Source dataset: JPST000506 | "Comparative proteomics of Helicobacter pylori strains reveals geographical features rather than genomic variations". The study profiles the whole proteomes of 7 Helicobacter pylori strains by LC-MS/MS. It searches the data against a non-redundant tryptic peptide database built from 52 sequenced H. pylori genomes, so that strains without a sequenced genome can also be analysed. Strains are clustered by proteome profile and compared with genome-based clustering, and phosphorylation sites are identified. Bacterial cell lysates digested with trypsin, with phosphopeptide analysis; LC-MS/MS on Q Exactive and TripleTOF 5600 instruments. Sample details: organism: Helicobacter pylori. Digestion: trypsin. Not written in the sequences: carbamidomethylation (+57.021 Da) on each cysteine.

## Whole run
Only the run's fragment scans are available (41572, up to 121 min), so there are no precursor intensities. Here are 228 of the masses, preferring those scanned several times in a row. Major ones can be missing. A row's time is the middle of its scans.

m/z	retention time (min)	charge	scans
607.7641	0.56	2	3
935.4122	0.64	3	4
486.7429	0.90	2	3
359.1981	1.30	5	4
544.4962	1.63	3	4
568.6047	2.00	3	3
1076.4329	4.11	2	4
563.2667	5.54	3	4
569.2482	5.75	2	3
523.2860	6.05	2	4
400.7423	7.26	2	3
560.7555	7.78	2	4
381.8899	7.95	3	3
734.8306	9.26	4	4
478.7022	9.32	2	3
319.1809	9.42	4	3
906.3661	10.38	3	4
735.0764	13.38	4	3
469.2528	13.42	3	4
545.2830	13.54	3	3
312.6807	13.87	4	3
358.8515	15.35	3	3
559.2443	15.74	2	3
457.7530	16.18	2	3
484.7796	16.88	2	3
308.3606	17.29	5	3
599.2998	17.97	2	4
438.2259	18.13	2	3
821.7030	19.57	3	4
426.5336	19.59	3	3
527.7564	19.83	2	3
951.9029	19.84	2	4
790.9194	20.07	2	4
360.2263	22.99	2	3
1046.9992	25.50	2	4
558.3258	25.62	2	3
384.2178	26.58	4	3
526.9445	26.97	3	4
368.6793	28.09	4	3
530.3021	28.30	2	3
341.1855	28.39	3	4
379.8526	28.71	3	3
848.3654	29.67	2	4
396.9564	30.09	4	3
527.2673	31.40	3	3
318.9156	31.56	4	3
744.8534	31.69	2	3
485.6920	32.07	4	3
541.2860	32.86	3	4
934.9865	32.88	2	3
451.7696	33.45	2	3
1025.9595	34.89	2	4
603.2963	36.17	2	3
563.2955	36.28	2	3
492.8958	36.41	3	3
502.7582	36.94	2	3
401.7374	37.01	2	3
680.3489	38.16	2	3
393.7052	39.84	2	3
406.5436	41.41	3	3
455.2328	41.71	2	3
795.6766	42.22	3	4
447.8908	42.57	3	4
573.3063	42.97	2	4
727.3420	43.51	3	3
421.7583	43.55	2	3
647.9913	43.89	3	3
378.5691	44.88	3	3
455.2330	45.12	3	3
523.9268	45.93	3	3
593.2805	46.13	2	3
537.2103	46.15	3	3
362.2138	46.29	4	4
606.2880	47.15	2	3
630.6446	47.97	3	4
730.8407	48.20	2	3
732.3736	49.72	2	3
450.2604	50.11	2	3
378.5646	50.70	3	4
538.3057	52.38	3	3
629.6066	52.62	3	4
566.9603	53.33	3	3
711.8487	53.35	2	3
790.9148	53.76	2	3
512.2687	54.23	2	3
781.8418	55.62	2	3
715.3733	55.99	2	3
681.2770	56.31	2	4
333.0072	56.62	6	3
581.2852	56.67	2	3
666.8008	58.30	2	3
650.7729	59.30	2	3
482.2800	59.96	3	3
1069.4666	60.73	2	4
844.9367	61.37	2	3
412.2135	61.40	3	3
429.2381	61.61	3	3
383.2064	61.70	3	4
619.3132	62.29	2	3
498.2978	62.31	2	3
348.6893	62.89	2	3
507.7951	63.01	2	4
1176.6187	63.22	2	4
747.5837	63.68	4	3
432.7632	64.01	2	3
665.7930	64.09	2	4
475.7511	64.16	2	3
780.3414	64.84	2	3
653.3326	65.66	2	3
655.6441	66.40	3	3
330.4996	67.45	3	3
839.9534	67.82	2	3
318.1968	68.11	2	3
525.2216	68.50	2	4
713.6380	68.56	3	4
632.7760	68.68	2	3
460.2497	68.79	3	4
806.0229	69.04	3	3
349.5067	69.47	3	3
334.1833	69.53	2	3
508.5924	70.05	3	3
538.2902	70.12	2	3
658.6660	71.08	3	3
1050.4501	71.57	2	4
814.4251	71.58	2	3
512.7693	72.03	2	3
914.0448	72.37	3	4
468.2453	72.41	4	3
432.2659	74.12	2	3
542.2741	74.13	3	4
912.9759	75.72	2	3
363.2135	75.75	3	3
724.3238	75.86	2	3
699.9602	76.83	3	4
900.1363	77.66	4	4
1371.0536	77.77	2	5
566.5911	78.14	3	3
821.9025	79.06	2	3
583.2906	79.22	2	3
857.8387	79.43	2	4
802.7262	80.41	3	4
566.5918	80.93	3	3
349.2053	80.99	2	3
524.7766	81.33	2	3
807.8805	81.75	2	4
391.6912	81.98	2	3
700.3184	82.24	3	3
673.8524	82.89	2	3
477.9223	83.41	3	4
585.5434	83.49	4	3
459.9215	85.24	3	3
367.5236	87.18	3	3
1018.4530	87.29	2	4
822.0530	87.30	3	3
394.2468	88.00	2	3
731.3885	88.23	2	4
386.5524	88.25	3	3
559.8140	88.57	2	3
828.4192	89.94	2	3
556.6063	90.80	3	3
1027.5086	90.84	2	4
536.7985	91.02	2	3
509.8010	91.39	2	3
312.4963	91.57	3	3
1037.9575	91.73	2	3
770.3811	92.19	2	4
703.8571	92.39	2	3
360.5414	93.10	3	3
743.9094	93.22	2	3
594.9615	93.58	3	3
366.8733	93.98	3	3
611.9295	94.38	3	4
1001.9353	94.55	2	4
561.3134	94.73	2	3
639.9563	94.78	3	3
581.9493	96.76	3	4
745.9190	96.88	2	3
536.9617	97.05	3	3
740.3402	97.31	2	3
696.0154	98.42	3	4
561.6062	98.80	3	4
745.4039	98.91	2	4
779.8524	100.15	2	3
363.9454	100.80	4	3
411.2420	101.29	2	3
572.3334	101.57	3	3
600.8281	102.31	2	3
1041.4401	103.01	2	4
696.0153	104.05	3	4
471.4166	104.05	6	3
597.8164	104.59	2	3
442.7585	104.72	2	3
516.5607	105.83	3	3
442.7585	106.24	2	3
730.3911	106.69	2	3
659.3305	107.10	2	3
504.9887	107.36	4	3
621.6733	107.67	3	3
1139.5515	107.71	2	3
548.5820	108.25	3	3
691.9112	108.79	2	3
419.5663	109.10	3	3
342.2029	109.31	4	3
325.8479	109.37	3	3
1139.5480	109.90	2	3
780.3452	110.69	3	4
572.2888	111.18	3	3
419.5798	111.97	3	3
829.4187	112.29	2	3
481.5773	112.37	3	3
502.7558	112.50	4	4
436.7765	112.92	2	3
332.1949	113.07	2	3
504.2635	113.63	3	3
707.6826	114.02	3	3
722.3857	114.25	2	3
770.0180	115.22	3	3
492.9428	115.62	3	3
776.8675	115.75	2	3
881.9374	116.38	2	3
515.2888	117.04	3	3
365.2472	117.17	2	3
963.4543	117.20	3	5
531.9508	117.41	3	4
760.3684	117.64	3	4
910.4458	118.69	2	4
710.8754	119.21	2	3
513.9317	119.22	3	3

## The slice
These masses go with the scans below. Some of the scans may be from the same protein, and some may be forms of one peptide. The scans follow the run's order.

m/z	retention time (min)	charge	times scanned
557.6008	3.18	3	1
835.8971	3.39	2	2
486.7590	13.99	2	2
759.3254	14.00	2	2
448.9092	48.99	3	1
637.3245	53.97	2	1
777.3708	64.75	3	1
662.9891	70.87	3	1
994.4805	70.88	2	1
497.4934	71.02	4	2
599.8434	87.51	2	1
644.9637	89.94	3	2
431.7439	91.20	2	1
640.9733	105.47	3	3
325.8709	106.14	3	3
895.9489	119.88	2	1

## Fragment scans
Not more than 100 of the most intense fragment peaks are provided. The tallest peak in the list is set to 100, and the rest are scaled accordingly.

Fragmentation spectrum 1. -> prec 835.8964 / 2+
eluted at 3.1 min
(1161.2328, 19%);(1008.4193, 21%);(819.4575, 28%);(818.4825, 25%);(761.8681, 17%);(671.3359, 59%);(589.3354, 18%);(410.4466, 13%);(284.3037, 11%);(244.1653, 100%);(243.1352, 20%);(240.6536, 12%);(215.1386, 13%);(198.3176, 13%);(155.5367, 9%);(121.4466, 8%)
Identified fragments:
215.14	a2
243.14	b2
244.17	y2
671.34	y6
Peptide candidates:
1. ELIGDNDKDPTNDPK, probability 0.60
2. another sequence or form, probability 0.40

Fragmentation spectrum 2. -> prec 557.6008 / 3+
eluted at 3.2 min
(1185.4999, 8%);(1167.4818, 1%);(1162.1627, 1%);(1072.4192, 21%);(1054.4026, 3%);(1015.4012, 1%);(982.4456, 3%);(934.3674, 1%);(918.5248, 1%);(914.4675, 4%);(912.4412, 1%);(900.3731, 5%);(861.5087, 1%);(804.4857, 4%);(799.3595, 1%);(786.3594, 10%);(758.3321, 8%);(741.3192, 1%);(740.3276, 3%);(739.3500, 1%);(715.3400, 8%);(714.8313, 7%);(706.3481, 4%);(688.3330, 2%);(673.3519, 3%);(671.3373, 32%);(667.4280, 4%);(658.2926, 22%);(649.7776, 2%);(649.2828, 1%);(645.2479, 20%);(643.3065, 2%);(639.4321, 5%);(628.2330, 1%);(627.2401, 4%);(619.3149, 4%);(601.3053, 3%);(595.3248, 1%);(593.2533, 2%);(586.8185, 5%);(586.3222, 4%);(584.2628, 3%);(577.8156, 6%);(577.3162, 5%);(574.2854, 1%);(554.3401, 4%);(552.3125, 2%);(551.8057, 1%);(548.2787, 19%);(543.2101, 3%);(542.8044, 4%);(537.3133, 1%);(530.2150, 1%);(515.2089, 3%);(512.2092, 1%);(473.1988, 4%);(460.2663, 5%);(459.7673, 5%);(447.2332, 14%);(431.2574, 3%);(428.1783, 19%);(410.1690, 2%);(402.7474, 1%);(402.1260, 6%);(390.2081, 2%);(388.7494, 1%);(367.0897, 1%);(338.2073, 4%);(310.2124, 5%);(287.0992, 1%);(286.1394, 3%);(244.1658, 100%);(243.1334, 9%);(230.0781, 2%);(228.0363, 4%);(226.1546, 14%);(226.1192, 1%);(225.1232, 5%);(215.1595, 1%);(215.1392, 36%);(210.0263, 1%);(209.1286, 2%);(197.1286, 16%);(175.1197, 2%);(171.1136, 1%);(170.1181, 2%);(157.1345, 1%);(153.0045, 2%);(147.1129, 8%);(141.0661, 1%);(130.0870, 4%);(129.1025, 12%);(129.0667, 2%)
Identified fragments:
129.10	y1-H2O
130.09	y1-NH3
147.11	y1
171.11	IG internal
215.14	a2
225.12	b2-H2O
226.15	y2-H2O
230.08	DN internal
243.13	b2
244.17	y2
286.14	IGD internal
287.10	GDN internal
338.21	b3-H2O
402.13	GDND internal
428.18	DPTN internal
473.20	DNDK internal
574.29	y5
649.28	y12-H2O 2+
649.78	y12-NH3 2+
658.29	y12 2+
671.34	y6
714.83	y13 2+
786.36	y7
914.47	y8
982.45	b9-H2O
Peptide candidates:
1. ELIGDNDKDPTNDPK, probability 0.99

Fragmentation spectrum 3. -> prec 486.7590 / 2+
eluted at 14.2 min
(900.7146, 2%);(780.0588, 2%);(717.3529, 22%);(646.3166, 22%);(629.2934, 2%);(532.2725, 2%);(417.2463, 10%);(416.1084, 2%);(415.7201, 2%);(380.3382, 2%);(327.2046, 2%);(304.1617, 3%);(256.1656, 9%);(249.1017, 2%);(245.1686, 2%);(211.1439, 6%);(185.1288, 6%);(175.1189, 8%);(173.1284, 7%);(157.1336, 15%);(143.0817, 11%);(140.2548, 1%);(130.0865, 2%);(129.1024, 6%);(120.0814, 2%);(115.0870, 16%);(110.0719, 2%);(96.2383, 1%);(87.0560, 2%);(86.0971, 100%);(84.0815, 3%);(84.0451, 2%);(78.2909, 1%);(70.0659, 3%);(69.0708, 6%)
Identified fragments:
84.05	imm. E-H2O
86.10	imm. L/I
87.06	imm. N
115.09	a2
143.08	b2
157.13	AI-CO internal
175.12	y1
185.13	AI internal
256.17	b3
304.16	y2
327.20	b4
415.72	y7 2+
417.25	y3
532.27	y4
629.29	y5-NH3
646.32	y5
717.35	y6
Peptide candidates:
1. AAIANDLER, probability 0.99

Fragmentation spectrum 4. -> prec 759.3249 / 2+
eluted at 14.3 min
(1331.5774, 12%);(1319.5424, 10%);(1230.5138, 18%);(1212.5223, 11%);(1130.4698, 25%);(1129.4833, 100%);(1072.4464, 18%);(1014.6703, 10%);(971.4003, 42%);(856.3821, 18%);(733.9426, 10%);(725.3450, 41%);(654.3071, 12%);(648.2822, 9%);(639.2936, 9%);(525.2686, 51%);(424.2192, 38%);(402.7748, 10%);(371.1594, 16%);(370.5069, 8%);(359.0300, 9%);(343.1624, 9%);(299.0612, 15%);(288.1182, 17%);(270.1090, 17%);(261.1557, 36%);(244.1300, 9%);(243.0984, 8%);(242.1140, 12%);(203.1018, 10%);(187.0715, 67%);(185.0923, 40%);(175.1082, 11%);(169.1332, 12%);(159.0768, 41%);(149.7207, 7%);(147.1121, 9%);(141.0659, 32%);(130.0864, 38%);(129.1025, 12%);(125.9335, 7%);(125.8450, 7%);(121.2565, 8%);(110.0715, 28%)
Identified fragments:
129.10	y1-H2O
130.09	y1-NH3
147.11	y1
159.08	a2
175.11	TT-CO internal
185.09	TT-H2O internal
187.07	b2
203.10	TT internal
244.13	y2-NH3
261.16	y2
270.11	b3-H2O
288.12	b3
371.16	b4-H2O
424.22	y3
525.27	y4
654.31	y5
725.35	y6
856.38	y7
971.40	y8
1072.45	y9
1129.48	y10
1212.52	y11-H2O
1230.51	y11
1331.58	y12
Peptide candidates:
1. GETTGTDMAETYNK, probability 0.99

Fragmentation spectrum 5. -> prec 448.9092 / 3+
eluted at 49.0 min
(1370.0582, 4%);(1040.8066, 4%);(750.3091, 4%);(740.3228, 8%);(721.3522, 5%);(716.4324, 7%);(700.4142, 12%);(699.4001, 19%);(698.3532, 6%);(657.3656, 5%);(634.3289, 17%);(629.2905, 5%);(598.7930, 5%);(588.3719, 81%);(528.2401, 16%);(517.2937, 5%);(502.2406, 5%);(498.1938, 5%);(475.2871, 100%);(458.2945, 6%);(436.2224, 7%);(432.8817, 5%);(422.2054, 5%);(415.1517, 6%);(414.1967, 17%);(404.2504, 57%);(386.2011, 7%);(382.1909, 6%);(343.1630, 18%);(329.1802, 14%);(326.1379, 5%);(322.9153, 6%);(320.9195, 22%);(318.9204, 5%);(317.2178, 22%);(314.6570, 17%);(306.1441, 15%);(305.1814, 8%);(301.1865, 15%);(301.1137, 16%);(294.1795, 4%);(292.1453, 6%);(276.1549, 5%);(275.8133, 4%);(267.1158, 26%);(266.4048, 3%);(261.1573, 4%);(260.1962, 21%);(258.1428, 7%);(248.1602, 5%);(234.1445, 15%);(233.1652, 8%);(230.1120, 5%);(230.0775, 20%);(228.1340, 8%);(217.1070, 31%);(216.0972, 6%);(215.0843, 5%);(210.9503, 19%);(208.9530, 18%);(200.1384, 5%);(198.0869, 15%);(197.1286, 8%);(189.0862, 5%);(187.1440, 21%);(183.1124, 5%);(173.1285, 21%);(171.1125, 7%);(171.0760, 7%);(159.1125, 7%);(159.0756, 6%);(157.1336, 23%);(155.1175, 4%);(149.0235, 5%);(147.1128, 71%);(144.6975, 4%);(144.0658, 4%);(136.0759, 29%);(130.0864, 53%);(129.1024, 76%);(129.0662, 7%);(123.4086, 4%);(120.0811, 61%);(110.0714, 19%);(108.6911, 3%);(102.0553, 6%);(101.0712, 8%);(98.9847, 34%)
Identified fragments:
101.07	imm. Q
129.10	y1-H2O
130.09	y1-NH3
147.11	y1
159.11	y3 2+
198.09	ASG-H2O internal
200.14	a2
216.10	ASG internal
228.13	b2
258.14	SGL internal
260.20	y2
301.11	NDA internal
317.22	y3
326.14	b3-NH3
329.18	IASG internal
343.16	b3
386.20	a4
404.25	y4
414.20	b4
475.29	y5
528.24	b5
588.37	y6
629.29	b6
699.40	y7-NH3
716.43	y7
740.32	b7-NH3
Peptide candidates:
1. INDANTQIASGLK, probability 0.99

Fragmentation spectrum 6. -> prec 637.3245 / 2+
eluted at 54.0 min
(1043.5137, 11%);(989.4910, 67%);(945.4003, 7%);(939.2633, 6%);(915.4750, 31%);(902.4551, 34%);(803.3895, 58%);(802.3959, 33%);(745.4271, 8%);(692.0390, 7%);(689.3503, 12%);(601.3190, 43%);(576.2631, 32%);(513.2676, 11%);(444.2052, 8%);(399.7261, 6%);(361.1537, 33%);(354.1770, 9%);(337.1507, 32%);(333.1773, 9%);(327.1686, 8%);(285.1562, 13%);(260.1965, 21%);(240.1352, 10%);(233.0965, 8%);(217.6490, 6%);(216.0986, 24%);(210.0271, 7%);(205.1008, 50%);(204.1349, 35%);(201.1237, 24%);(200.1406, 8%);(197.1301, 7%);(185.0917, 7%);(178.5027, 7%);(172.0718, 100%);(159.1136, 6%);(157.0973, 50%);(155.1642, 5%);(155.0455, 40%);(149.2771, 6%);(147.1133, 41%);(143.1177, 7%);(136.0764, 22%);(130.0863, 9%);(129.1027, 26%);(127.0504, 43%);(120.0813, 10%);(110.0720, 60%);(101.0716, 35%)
Identified fragments:
129.10	y1-H2O
130.09	y1-NH3
147.11	y1
155.05	b2-NH3
172.07	b2
201.12	LS internal
204.13	y2
285.16	b3
333.18	y3
354.18	b4-H2O
444.21	y4-H2O
576.26	y5
689.35	y6
803.39	y7
902.46	y8
989.49	y9
Peptide candidates:
1. GNLSVNLNEEGK, probability 0.99

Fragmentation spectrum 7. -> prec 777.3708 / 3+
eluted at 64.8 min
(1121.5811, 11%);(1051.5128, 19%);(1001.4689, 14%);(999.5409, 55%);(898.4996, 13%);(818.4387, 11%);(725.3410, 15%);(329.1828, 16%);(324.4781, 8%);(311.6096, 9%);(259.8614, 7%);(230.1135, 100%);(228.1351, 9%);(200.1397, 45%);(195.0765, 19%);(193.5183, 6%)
Identified fragments:
200.14	QV-CO internal
228.14	QV internal
230.11	b2
329.18	b3
725.34	y6
999.54	b9
1001.47	y18 2+
Peptide candidates:
1. TQVQSIRGETTGTDMAETYNK, probability 0.60
2. another sequence or form, probability 0.40

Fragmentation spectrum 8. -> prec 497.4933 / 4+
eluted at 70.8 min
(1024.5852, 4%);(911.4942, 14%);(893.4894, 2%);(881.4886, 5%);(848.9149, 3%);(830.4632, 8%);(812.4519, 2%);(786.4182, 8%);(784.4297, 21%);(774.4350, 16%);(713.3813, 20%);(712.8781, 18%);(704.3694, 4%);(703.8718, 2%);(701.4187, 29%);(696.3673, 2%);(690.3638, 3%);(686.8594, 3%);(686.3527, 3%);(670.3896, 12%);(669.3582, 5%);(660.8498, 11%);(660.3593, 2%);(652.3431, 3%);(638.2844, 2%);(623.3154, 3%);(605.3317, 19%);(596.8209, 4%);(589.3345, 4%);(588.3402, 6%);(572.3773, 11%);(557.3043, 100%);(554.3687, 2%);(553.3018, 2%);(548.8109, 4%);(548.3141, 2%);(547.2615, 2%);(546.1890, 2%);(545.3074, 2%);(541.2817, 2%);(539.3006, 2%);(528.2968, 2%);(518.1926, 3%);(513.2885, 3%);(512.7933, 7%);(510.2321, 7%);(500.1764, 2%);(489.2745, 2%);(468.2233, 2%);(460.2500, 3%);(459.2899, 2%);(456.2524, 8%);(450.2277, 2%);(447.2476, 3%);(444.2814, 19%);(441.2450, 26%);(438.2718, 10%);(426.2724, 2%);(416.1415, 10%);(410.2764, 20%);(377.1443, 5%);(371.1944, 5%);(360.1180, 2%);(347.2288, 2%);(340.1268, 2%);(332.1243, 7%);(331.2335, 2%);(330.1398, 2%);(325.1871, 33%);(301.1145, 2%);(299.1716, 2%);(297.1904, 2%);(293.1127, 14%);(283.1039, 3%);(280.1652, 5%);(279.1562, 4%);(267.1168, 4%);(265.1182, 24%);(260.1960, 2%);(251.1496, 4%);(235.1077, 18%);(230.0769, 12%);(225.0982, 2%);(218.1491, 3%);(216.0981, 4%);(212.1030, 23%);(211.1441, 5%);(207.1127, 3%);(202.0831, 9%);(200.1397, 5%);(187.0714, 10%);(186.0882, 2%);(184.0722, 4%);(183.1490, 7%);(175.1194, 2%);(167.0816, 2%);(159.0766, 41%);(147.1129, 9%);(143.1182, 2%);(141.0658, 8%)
Identified fragments:
147.11	y1
159.08	a2
187.07	b2
260.20	y2
283.10	b3-H2O
299.17	NAL internal
301.11	b3
330.14	SQN internal
340.13	HSD internal
347.23	y3
377.14	NDF internal
416.14	b4
426.27	y4-H2O
444.28	y4
447.25	y8-H2O 2+
456.25	y8 2+
468.22	HSDK internal
512.79	y9 2+
546.19	b5-NH3
548.31	y10 2+
554.37	y5-H2O
572.38	y5
596.82	y11-NH3 2+
605.33	y11 2+
660.36	y12-H2O 2+
660.85	y12-NH3 2+
669.36	y12 2+
703.87	y13-H2O 2+
704.37	y13-NH3 2+
712.88	y13 2+
713.38	y13 2+ 13C
774.44	y7
786.42	y14 2+
893.49	y8-H2O
911.49	y8
1024.59	y9
Peptide candidates:
1. DANDFSQNALHSDKPSLK, probability 0.99
Probably co-isolated: LPNIPSTPR [z=2] - y1 175.12, b2 211.14, b3 325.19, b4 438.27, y4 460.25, y5 557.30, y6 670.39, y7 784.43, y8 881.49

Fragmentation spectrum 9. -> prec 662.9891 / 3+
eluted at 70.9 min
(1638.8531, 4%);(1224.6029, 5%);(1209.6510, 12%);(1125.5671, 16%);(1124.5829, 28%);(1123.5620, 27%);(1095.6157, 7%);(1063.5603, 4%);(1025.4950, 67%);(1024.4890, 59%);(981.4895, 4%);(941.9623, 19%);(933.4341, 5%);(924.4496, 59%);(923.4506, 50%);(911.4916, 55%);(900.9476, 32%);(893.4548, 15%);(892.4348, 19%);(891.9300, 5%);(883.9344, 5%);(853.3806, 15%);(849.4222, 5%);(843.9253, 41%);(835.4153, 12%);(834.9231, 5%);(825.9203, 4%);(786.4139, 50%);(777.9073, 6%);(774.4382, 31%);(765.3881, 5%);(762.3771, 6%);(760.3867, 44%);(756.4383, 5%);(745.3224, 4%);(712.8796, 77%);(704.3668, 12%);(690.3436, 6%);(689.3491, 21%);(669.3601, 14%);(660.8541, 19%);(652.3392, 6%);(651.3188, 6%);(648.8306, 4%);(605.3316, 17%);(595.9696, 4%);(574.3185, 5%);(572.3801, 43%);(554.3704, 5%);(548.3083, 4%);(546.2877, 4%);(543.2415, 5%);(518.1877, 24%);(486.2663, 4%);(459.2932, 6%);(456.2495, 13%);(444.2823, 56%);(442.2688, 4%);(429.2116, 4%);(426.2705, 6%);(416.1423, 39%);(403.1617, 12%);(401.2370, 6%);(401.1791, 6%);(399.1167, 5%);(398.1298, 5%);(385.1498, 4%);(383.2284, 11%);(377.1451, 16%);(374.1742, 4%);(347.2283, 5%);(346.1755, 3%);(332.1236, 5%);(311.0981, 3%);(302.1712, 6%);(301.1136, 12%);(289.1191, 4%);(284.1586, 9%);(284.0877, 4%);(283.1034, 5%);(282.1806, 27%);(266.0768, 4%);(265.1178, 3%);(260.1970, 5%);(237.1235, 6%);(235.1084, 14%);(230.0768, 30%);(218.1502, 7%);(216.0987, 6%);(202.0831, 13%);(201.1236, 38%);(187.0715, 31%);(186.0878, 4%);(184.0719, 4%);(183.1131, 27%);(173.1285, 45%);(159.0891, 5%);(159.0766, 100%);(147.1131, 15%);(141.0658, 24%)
Same neutral mass as scan 8, at another charge and at about the same time. Recurring here: scan 8's y7, y8, y8 2+, y10 2+, y11 2+, y12 2+, y13 2+ and y14 2+.
Identified fragments:
147.11	y1
159.08	a2
186.09	AN internal
187.07	b2
202.08	ND-CO internal
216.10	SQ internal
230.08	ND internal
235.11	FS internal
260.20	y2
283.10	b3-H2O
284.09	b3-NH3
301.11	b3
347.23	y3
377.15	NDF internal
398.13	b4-H2O
399.12	b4-NH3
401.18	SQNA internal
416.14	b4
426.27	y4-H2O
444.28	y4
456.25	y8 2+
548.31	y10 2+
554.37	y5-H2O
572.38	y5
605.33	y11 2+
660.85	y12-NH3 2+
669.36	y12 2+
704.37	y13-NH3 2+
712.88	y13 2+
774.44	y7
777.91	y14-NH3 2+
786.41	y14 2+
834.92	y15-H2O 2+
835.42	y15-NH3 2+
843.93	y15 2+
891.93	y16-H2O 2+
892.43	y16-NH3 2+
900.95	y16 2+
911.49	y8
1095.62	y10
1209.65	y11
Peptide candidates:
1. DANDFSQNALHSDKPSLK, probability 0.99
Probably co-isolated: VTVTYADDQLAK [z=2] - b2 201.12, y2 218.15, b4 401.24, y4 459.29, y5 574.32, y6 689.35, y7 760.39, y8 923.45, y9 1024.49, y10 1123.56, y11 1224.60

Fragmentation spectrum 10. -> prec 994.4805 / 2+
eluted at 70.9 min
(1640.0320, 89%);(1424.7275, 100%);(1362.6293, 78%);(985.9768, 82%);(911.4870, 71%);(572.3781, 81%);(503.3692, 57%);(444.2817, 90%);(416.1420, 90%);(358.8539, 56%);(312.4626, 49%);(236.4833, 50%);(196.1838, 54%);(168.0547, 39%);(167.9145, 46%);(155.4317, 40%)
Identified fragments:
416.14	b4
444.28	y4
572.38	y5
911.49	y8
1424.73	y13
Peptide candidates:
1. DANDFSQNALHSDKPSLK at M+1, probability 0.90

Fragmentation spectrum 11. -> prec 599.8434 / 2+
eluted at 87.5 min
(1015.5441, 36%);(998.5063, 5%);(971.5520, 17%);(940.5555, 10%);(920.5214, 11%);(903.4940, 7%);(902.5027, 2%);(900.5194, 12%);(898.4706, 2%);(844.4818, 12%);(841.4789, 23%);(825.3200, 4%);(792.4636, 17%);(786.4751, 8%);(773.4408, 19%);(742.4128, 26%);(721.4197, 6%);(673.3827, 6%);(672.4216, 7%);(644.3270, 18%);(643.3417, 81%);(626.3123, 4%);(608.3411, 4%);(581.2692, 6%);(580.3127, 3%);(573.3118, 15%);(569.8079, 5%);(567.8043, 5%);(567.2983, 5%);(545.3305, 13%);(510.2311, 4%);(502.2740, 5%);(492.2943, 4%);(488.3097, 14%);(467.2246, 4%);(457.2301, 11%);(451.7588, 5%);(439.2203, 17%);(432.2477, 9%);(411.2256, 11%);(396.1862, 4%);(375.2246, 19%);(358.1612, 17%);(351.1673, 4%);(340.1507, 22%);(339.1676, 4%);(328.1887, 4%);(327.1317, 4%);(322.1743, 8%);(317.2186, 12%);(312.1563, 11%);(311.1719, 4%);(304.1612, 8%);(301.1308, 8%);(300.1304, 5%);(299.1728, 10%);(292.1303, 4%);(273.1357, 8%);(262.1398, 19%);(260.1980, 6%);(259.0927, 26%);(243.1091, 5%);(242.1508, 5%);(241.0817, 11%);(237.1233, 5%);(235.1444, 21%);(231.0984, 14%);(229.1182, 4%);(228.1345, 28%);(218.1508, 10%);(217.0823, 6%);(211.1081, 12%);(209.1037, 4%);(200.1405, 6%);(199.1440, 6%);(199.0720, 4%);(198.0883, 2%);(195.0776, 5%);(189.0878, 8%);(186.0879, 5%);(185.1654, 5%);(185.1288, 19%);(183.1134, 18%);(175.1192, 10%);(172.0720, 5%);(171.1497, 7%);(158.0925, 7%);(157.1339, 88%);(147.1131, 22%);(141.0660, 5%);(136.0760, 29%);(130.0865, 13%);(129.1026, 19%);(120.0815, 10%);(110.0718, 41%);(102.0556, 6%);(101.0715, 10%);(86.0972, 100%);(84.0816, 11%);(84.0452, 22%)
Identified fragments:
84.08	imm. K-NH3
86.10	imm. L/I
129.10	y1-H2O
130.09	y1-NH3
147.11	y1
200.14	a2
211.11	b2-NH3
228.13	b2
262.14	y2
299.17	b3
300.13	NAN internal
375.22	y3
396.19	b4-NH3
488.31	y4
510.23	b5-NH3
581.27	b6-NH3
672.42	y6
786.48	y7
900.52	y8
920.52	b9-NH3
971.55	y9
Peptide candidates:
1. LNANNALIIDK, probability 0.99

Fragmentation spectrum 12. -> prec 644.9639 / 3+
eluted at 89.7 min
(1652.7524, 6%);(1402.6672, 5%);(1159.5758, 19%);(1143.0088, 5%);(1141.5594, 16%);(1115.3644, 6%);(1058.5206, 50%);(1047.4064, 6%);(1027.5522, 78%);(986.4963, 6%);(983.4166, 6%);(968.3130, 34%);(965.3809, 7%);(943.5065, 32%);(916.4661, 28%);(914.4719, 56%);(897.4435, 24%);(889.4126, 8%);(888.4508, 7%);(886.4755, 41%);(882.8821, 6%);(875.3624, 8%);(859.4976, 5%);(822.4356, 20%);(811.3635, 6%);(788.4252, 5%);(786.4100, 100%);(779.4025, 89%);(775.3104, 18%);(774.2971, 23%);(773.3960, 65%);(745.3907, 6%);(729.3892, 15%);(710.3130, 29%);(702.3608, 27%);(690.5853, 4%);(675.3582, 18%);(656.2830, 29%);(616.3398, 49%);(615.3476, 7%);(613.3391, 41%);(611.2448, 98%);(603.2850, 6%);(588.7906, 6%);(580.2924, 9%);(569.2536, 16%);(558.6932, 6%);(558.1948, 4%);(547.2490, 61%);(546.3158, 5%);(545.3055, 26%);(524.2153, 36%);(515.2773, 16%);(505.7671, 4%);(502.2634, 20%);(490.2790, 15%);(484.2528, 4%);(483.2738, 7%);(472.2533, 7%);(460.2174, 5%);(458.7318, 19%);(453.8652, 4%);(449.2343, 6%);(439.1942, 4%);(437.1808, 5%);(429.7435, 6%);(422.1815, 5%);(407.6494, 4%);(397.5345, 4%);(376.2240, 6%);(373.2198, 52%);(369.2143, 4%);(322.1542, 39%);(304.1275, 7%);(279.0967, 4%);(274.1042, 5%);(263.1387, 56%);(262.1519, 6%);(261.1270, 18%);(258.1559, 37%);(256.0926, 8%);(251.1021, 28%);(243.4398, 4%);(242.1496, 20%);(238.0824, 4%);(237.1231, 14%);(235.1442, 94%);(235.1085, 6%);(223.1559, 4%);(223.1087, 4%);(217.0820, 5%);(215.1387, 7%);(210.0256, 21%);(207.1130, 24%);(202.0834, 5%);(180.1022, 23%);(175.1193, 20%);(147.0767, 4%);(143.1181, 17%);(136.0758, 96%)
Identified fragments:
136.08	imm. Y
143.12	a2
175.12	y1
242.15	ALG internal
256.09	GDT-H2O internal
258.16	y2-CH4SO
274.10	GDT internal
322.15	y2
437.18	y3
460.22	y4-CH4SO
472.25	b9 2+
490.28	b4
524.22	y4
547.25	y5-CH4SO
569.25	PDALGD internal
580.29	b11 2+
611.24	y5
702.36	b6
710.31	y6-CH4SO
773.40	b7
811.36	y7-CH4SO
875.36	y7
886.48	b8
943.51	b9
1047.41	y9
1058.52	b10
1141.56	b11-H2O
1159.58	b11
Peptide candidates:
1. GIYRPDALGDTYSSDM(+15.99)R, probability 0.99
Probably co-isolated: YVLQGNLEPTR [z=2] - b2 263.14, y3 373.22, b3 376.22, y4 502.26, y5 615.35, y6 729.39, y7 786.41, y8 914.47, y9 1027.55

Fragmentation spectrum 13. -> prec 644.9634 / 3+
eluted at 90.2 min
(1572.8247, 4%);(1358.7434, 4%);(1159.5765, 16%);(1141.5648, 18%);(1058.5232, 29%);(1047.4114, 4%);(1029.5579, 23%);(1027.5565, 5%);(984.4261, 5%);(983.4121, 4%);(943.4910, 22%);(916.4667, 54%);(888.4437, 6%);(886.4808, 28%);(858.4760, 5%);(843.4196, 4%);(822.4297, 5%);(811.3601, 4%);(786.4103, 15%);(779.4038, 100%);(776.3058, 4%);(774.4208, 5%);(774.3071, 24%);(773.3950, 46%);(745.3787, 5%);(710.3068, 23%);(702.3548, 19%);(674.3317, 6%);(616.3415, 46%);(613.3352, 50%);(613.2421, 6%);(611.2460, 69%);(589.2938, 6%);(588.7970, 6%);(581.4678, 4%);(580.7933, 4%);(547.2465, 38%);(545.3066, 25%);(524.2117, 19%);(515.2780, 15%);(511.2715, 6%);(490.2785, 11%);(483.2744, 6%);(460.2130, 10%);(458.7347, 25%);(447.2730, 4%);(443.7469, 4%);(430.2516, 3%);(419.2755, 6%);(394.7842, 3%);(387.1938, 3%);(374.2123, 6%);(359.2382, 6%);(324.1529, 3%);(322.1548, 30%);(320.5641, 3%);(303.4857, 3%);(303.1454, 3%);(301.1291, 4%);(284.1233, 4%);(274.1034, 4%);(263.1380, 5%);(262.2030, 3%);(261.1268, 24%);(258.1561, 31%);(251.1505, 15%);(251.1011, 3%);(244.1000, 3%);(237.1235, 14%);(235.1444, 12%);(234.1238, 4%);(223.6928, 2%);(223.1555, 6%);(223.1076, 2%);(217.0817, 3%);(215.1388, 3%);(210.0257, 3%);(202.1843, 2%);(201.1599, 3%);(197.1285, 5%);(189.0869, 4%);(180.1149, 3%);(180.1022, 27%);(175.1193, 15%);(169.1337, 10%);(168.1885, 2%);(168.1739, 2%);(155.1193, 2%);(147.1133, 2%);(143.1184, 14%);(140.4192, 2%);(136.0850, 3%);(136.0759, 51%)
Same precursor as scan 12. Recurring here: scan 12's b9, b10, b11, y1, y2, y4, y5 and y9.
Identified fragments:
136.08	imm. Y
143.12	a2
175.12	y1
258.16	y2-CH4SO
274.10	GDT internal
284.12	PDA internal
322.15	y2
387.19	b7 2+
443.75	b8 2+
460.21	y4-CH4SO
490.28	b4
524.21	y4
547.25	y5-CH4SO
611.25	y5
702.35	b6
710.31	y6-CH4SO
773.40	b7
774.31	y6
811.36	y7-CH4SO
886.48	b8
943.49	b9
983.41	y9-CH4SO
1047.41	y9
1058.52	b10
1141.56	b11-H2O
1159.58	b11
Peptide candidates:
1. GIYRPDALGDTYSSDM(+15.99)R, probability 0.99

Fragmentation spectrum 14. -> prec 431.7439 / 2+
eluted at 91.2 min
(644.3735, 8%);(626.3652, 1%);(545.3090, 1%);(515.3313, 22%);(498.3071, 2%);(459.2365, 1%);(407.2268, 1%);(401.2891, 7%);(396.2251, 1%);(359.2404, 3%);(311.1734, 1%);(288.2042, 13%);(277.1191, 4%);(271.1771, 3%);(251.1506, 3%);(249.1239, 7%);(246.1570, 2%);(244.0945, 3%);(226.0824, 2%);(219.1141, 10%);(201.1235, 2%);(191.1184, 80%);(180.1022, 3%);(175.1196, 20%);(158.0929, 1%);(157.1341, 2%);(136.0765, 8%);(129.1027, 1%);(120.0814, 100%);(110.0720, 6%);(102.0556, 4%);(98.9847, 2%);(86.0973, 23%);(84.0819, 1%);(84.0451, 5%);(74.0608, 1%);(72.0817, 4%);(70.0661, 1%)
Identified fragments:
84.05	imm. E-H2O
86.10	imm. L/I
102.06	imm. E
120.08	imm. F
158.09	y1-NH3
175.12	y1
191.12	a2
219.11	b2
226.08	EN-H2O internal
244.09	EN internal
249.12	FE-CO internal
271.18	y2-NH3
277.12	FE internal
288.20	y2
396.23	y6 2+
401.29	y3
498.31	y4-NH3
515.33	y4
626.37	y5-H2O
644.37	y5
Peptide candidates:
1. AFENIIR, probability 0.98

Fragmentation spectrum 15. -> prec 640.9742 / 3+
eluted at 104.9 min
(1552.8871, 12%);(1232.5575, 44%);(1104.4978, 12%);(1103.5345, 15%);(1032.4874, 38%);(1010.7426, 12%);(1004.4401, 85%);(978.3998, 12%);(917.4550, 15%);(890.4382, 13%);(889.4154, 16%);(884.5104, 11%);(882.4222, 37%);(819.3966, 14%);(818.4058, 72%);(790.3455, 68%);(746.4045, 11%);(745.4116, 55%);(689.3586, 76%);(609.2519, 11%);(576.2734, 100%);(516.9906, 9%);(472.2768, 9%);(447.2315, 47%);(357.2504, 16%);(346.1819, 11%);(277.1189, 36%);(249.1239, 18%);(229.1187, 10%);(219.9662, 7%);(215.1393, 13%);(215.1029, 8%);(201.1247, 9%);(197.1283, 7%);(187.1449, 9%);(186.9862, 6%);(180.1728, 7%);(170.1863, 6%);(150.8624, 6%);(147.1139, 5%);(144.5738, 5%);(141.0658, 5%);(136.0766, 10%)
Identified fragments:
201.12	EV-CO internal
215.10	VD internal
229.12	EV internal
346.18	y3
447.23	y4
576.27	y5
689.36	y6
790.35	b6
818.41	y7
889.42	b7
917.46	y8
1004.44	b8
1032.49	y9
1232.56	b10
Peptide candidates:
1. ERFNNEVDVEIETNGR, probability 0.99

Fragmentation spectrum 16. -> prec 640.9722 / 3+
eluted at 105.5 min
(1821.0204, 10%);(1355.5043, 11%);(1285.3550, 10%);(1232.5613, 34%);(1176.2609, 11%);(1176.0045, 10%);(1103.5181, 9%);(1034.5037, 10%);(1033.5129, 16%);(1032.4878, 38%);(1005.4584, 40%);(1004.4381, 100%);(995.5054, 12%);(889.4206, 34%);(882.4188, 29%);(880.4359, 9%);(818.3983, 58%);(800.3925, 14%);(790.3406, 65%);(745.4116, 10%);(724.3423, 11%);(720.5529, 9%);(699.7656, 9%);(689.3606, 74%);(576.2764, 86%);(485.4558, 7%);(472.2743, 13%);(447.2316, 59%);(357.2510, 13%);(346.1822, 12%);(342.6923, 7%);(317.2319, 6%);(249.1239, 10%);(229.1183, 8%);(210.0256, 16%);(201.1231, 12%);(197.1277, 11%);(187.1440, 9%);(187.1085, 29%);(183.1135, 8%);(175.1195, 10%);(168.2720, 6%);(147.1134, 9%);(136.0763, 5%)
The same precursor as scan 15. The peaks in common include scan 15's b8, b10, y3, y4, y5, y6, y7 and y9.
Identified fragments:
175.12	y1
201.12	EV-CO internal
229.12	EV internal
346.18	y3
447.23	y4
576.28	y5
689.36	y6
790.34	b6
800.39	y7-H2O
818.40	y7
889.42	b7
1004.44	b8
1032.49	y9
1103.52	b9
1232.56	b10
Peptide candidates:
1. ERFNNEVDVEIETNGR, probability 0.99

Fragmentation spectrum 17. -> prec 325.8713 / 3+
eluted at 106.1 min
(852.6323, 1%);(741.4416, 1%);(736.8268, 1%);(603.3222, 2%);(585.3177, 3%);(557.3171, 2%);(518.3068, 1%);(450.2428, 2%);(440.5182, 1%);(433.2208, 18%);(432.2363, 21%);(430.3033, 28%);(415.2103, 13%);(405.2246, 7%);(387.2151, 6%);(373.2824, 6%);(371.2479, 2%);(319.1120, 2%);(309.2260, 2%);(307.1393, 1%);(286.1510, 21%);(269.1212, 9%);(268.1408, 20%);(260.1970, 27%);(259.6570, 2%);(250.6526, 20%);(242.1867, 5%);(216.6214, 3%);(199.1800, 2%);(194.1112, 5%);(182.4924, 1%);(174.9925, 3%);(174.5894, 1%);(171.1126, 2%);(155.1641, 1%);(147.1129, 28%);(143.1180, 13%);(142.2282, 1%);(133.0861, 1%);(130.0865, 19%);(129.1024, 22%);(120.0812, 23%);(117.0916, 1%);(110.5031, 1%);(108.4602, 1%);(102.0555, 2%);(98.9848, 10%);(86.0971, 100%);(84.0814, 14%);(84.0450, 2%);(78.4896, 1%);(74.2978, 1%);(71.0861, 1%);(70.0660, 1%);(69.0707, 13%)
Identified fragments:
84.05	imm. E-H2O
84.08	imm. K-NH3
86.10	imm. L/I
102.06	a1
120.08	imm. F
129.10	y1-H2O
130.09	y1-NH3
143.12	IG-CO internal
147.11	y1
171.11	IG internal
242.19	y2-H2O
260.20	y2
268.14	b2-H2O
269.12	b2-NH3
286.15	b2
373.28	y3
405.22	a3
415.21	b3-H2O
430.30	y4
433.22	b3
585.32	b5-H2O
603.32	b5
Peptide candidates:
1. ERFIGLLK, probability 0.99

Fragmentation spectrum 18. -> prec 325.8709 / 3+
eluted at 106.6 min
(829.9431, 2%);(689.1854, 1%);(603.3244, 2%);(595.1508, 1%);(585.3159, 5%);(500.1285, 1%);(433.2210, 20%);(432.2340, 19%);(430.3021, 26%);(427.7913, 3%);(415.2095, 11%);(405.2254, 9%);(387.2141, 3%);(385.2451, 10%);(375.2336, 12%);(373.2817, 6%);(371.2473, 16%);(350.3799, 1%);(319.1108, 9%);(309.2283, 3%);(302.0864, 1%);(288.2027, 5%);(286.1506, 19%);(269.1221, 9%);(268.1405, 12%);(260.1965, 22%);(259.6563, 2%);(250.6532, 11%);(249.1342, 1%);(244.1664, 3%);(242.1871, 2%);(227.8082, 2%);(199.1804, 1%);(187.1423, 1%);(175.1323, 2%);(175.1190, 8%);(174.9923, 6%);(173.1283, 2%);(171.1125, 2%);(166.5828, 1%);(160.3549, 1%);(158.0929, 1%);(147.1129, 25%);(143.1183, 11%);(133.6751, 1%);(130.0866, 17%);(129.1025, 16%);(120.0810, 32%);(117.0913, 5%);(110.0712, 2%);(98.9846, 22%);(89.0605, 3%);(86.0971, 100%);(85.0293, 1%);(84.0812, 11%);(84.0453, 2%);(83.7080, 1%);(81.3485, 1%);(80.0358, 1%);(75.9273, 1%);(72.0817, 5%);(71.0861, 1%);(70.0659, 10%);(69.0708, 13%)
The same precursor as scan 17. The peaks in common include scan 17's b2, b3, b5, y1, y2, y3 and y4.
Identified fragments:
84.05	imm. E-H2O
84.08	imm. K-NH3
86.10	imm. L/I
120.08	imm. F
129.10	y1-H2O
130.09	y1-NH3
143.12	IG-CO internal
147.11	y1
171.11	IG internal
187.14	y3 2+
242.19	y2-H2O
260.20	y2
268.14	b2-H2O
269.12	b2-NH3
286.15	b2
373.28	y3
405.23	a3
415.21	b3-H2O
430.30	y4
433.22	b3
585.32	b5-H2O
603.32	b5
Peptide candidates:
1. ERFIGLLK, probability 0.99

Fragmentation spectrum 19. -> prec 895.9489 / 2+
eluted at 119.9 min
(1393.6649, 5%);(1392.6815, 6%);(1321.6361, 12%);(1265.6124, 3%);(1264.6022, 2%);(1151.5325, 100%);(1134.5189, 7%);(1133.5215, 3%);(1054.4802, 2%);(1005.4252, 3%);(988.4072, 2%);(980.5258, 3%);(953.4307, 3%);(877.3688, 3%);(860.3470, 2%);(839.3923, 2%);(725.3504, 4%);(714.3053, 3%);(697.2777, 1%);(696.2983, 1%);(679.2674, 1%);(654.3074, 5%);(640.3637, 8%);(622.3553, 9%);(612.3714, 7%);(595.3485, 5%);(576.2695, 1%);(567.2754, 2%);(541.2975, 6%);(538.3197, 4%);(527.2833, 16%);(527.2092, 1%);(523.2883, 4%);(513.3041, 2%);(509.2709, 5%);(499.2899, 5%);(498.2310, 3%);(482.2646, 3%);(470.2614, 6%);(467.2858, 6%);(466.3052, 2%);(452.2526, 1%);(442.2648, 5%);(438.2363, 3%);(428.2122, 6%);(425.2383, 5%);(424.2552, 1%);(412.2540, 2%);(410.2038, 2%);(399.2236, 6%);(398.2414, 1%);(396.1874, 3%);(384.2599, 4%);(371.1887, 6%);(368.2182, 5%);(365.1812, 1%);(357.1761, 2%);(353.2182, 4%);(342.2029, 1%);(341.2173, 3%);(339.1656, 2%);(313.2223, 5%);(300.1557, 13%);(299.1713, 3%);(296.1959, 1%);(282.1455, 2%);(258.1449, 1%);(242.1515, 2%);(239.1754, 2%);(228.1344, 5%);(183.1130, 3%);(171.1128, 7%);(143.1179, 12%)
Identified fragments:
143.12	a2
171.11	b2
228.13	VAG internal
242.15	AGI internal
258.14	y2-NH3
282.15	b3-H2O
300.16	b3
341.22	VAGI internal
342.20	LEV internal
357.18	EVAG internal
399.22	b4
438.24	y3
442.26	a5
452.25	b5-H2O
470.26	b5
498.23	PTNNA internal
499.29	a6
509.27	b6-H2O
527.28	b6
567.28	y4
576.27	y10 2+
612.37	a7
622.36	b7-H2O
640.36	b7
654.31	y5
725.35	y6
839.39	y7
953.43	y8
1054.48	y9
1133.52	y10-H2O
1134.52	y10-NH3
1151.53	y10
1264.60	y11
1265.61	y11 13C
1321.64	y12
1392.68	y13
Peptide candidates:
1. GLEVAGIPTNNASEYQK, probability 0.99

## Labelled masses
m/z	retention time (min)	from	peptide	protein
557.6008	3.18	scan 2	ELIGDNDKDPTNDPK	flgL
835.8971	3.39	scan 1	ELIGDNDKDPTNDPK (uncertain)	flgL, if the peptide is right
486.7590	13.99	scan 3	AAIANDLER	flgL
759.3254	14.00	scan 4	GETTGTDMAETYNK	flgL
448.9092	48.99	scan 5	INDANTQIASGLK	flgL
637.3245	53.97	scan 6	GNLSVNLNEEGK	flgL
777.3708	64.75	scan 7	TQVQSIRGETTGTDMAETYNK (uncertain)	flgL, if the peptide is right
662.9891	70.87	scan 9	DANDFSQNALHSDKPSLK	flgL
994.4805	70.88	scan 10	DANDFSQNALHSDKPSLK at M+1	flgL
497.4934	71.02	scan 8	DANDFSQNALHSDKPSLK	flgL
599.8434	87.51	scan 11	LNANNALIIDK	flgL
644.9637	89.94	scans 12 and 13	GIYRPDALGDTYSSDM(+15.99)R	flgL
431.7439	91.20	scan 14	AFENIIR	flgL
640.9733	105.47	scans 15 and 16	ERFNNEVDVEIETNGR	flgL
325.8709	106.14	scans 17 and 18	ERFIGLLK	flgL
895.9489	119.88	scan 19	GLEVAGIPTNNASEYQK	flgL

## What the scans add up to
- Scans 2, 3, 4, 5, 6, 8, 9, 10, 11, 12, 13, 14, 15, 16, 17, 18 and 19: 12 peptides of Flagellar hook-associated protein FlgL (flgL, A0A7K1NYG8). These scans cover residues 23-35, 108-116, 228-242, 446-461, 485-501, 631-638, 642-653, 674-702, 721-737, 768-774 and 788-801 of its 828 residues. Scans 1 and 7 may belong here too.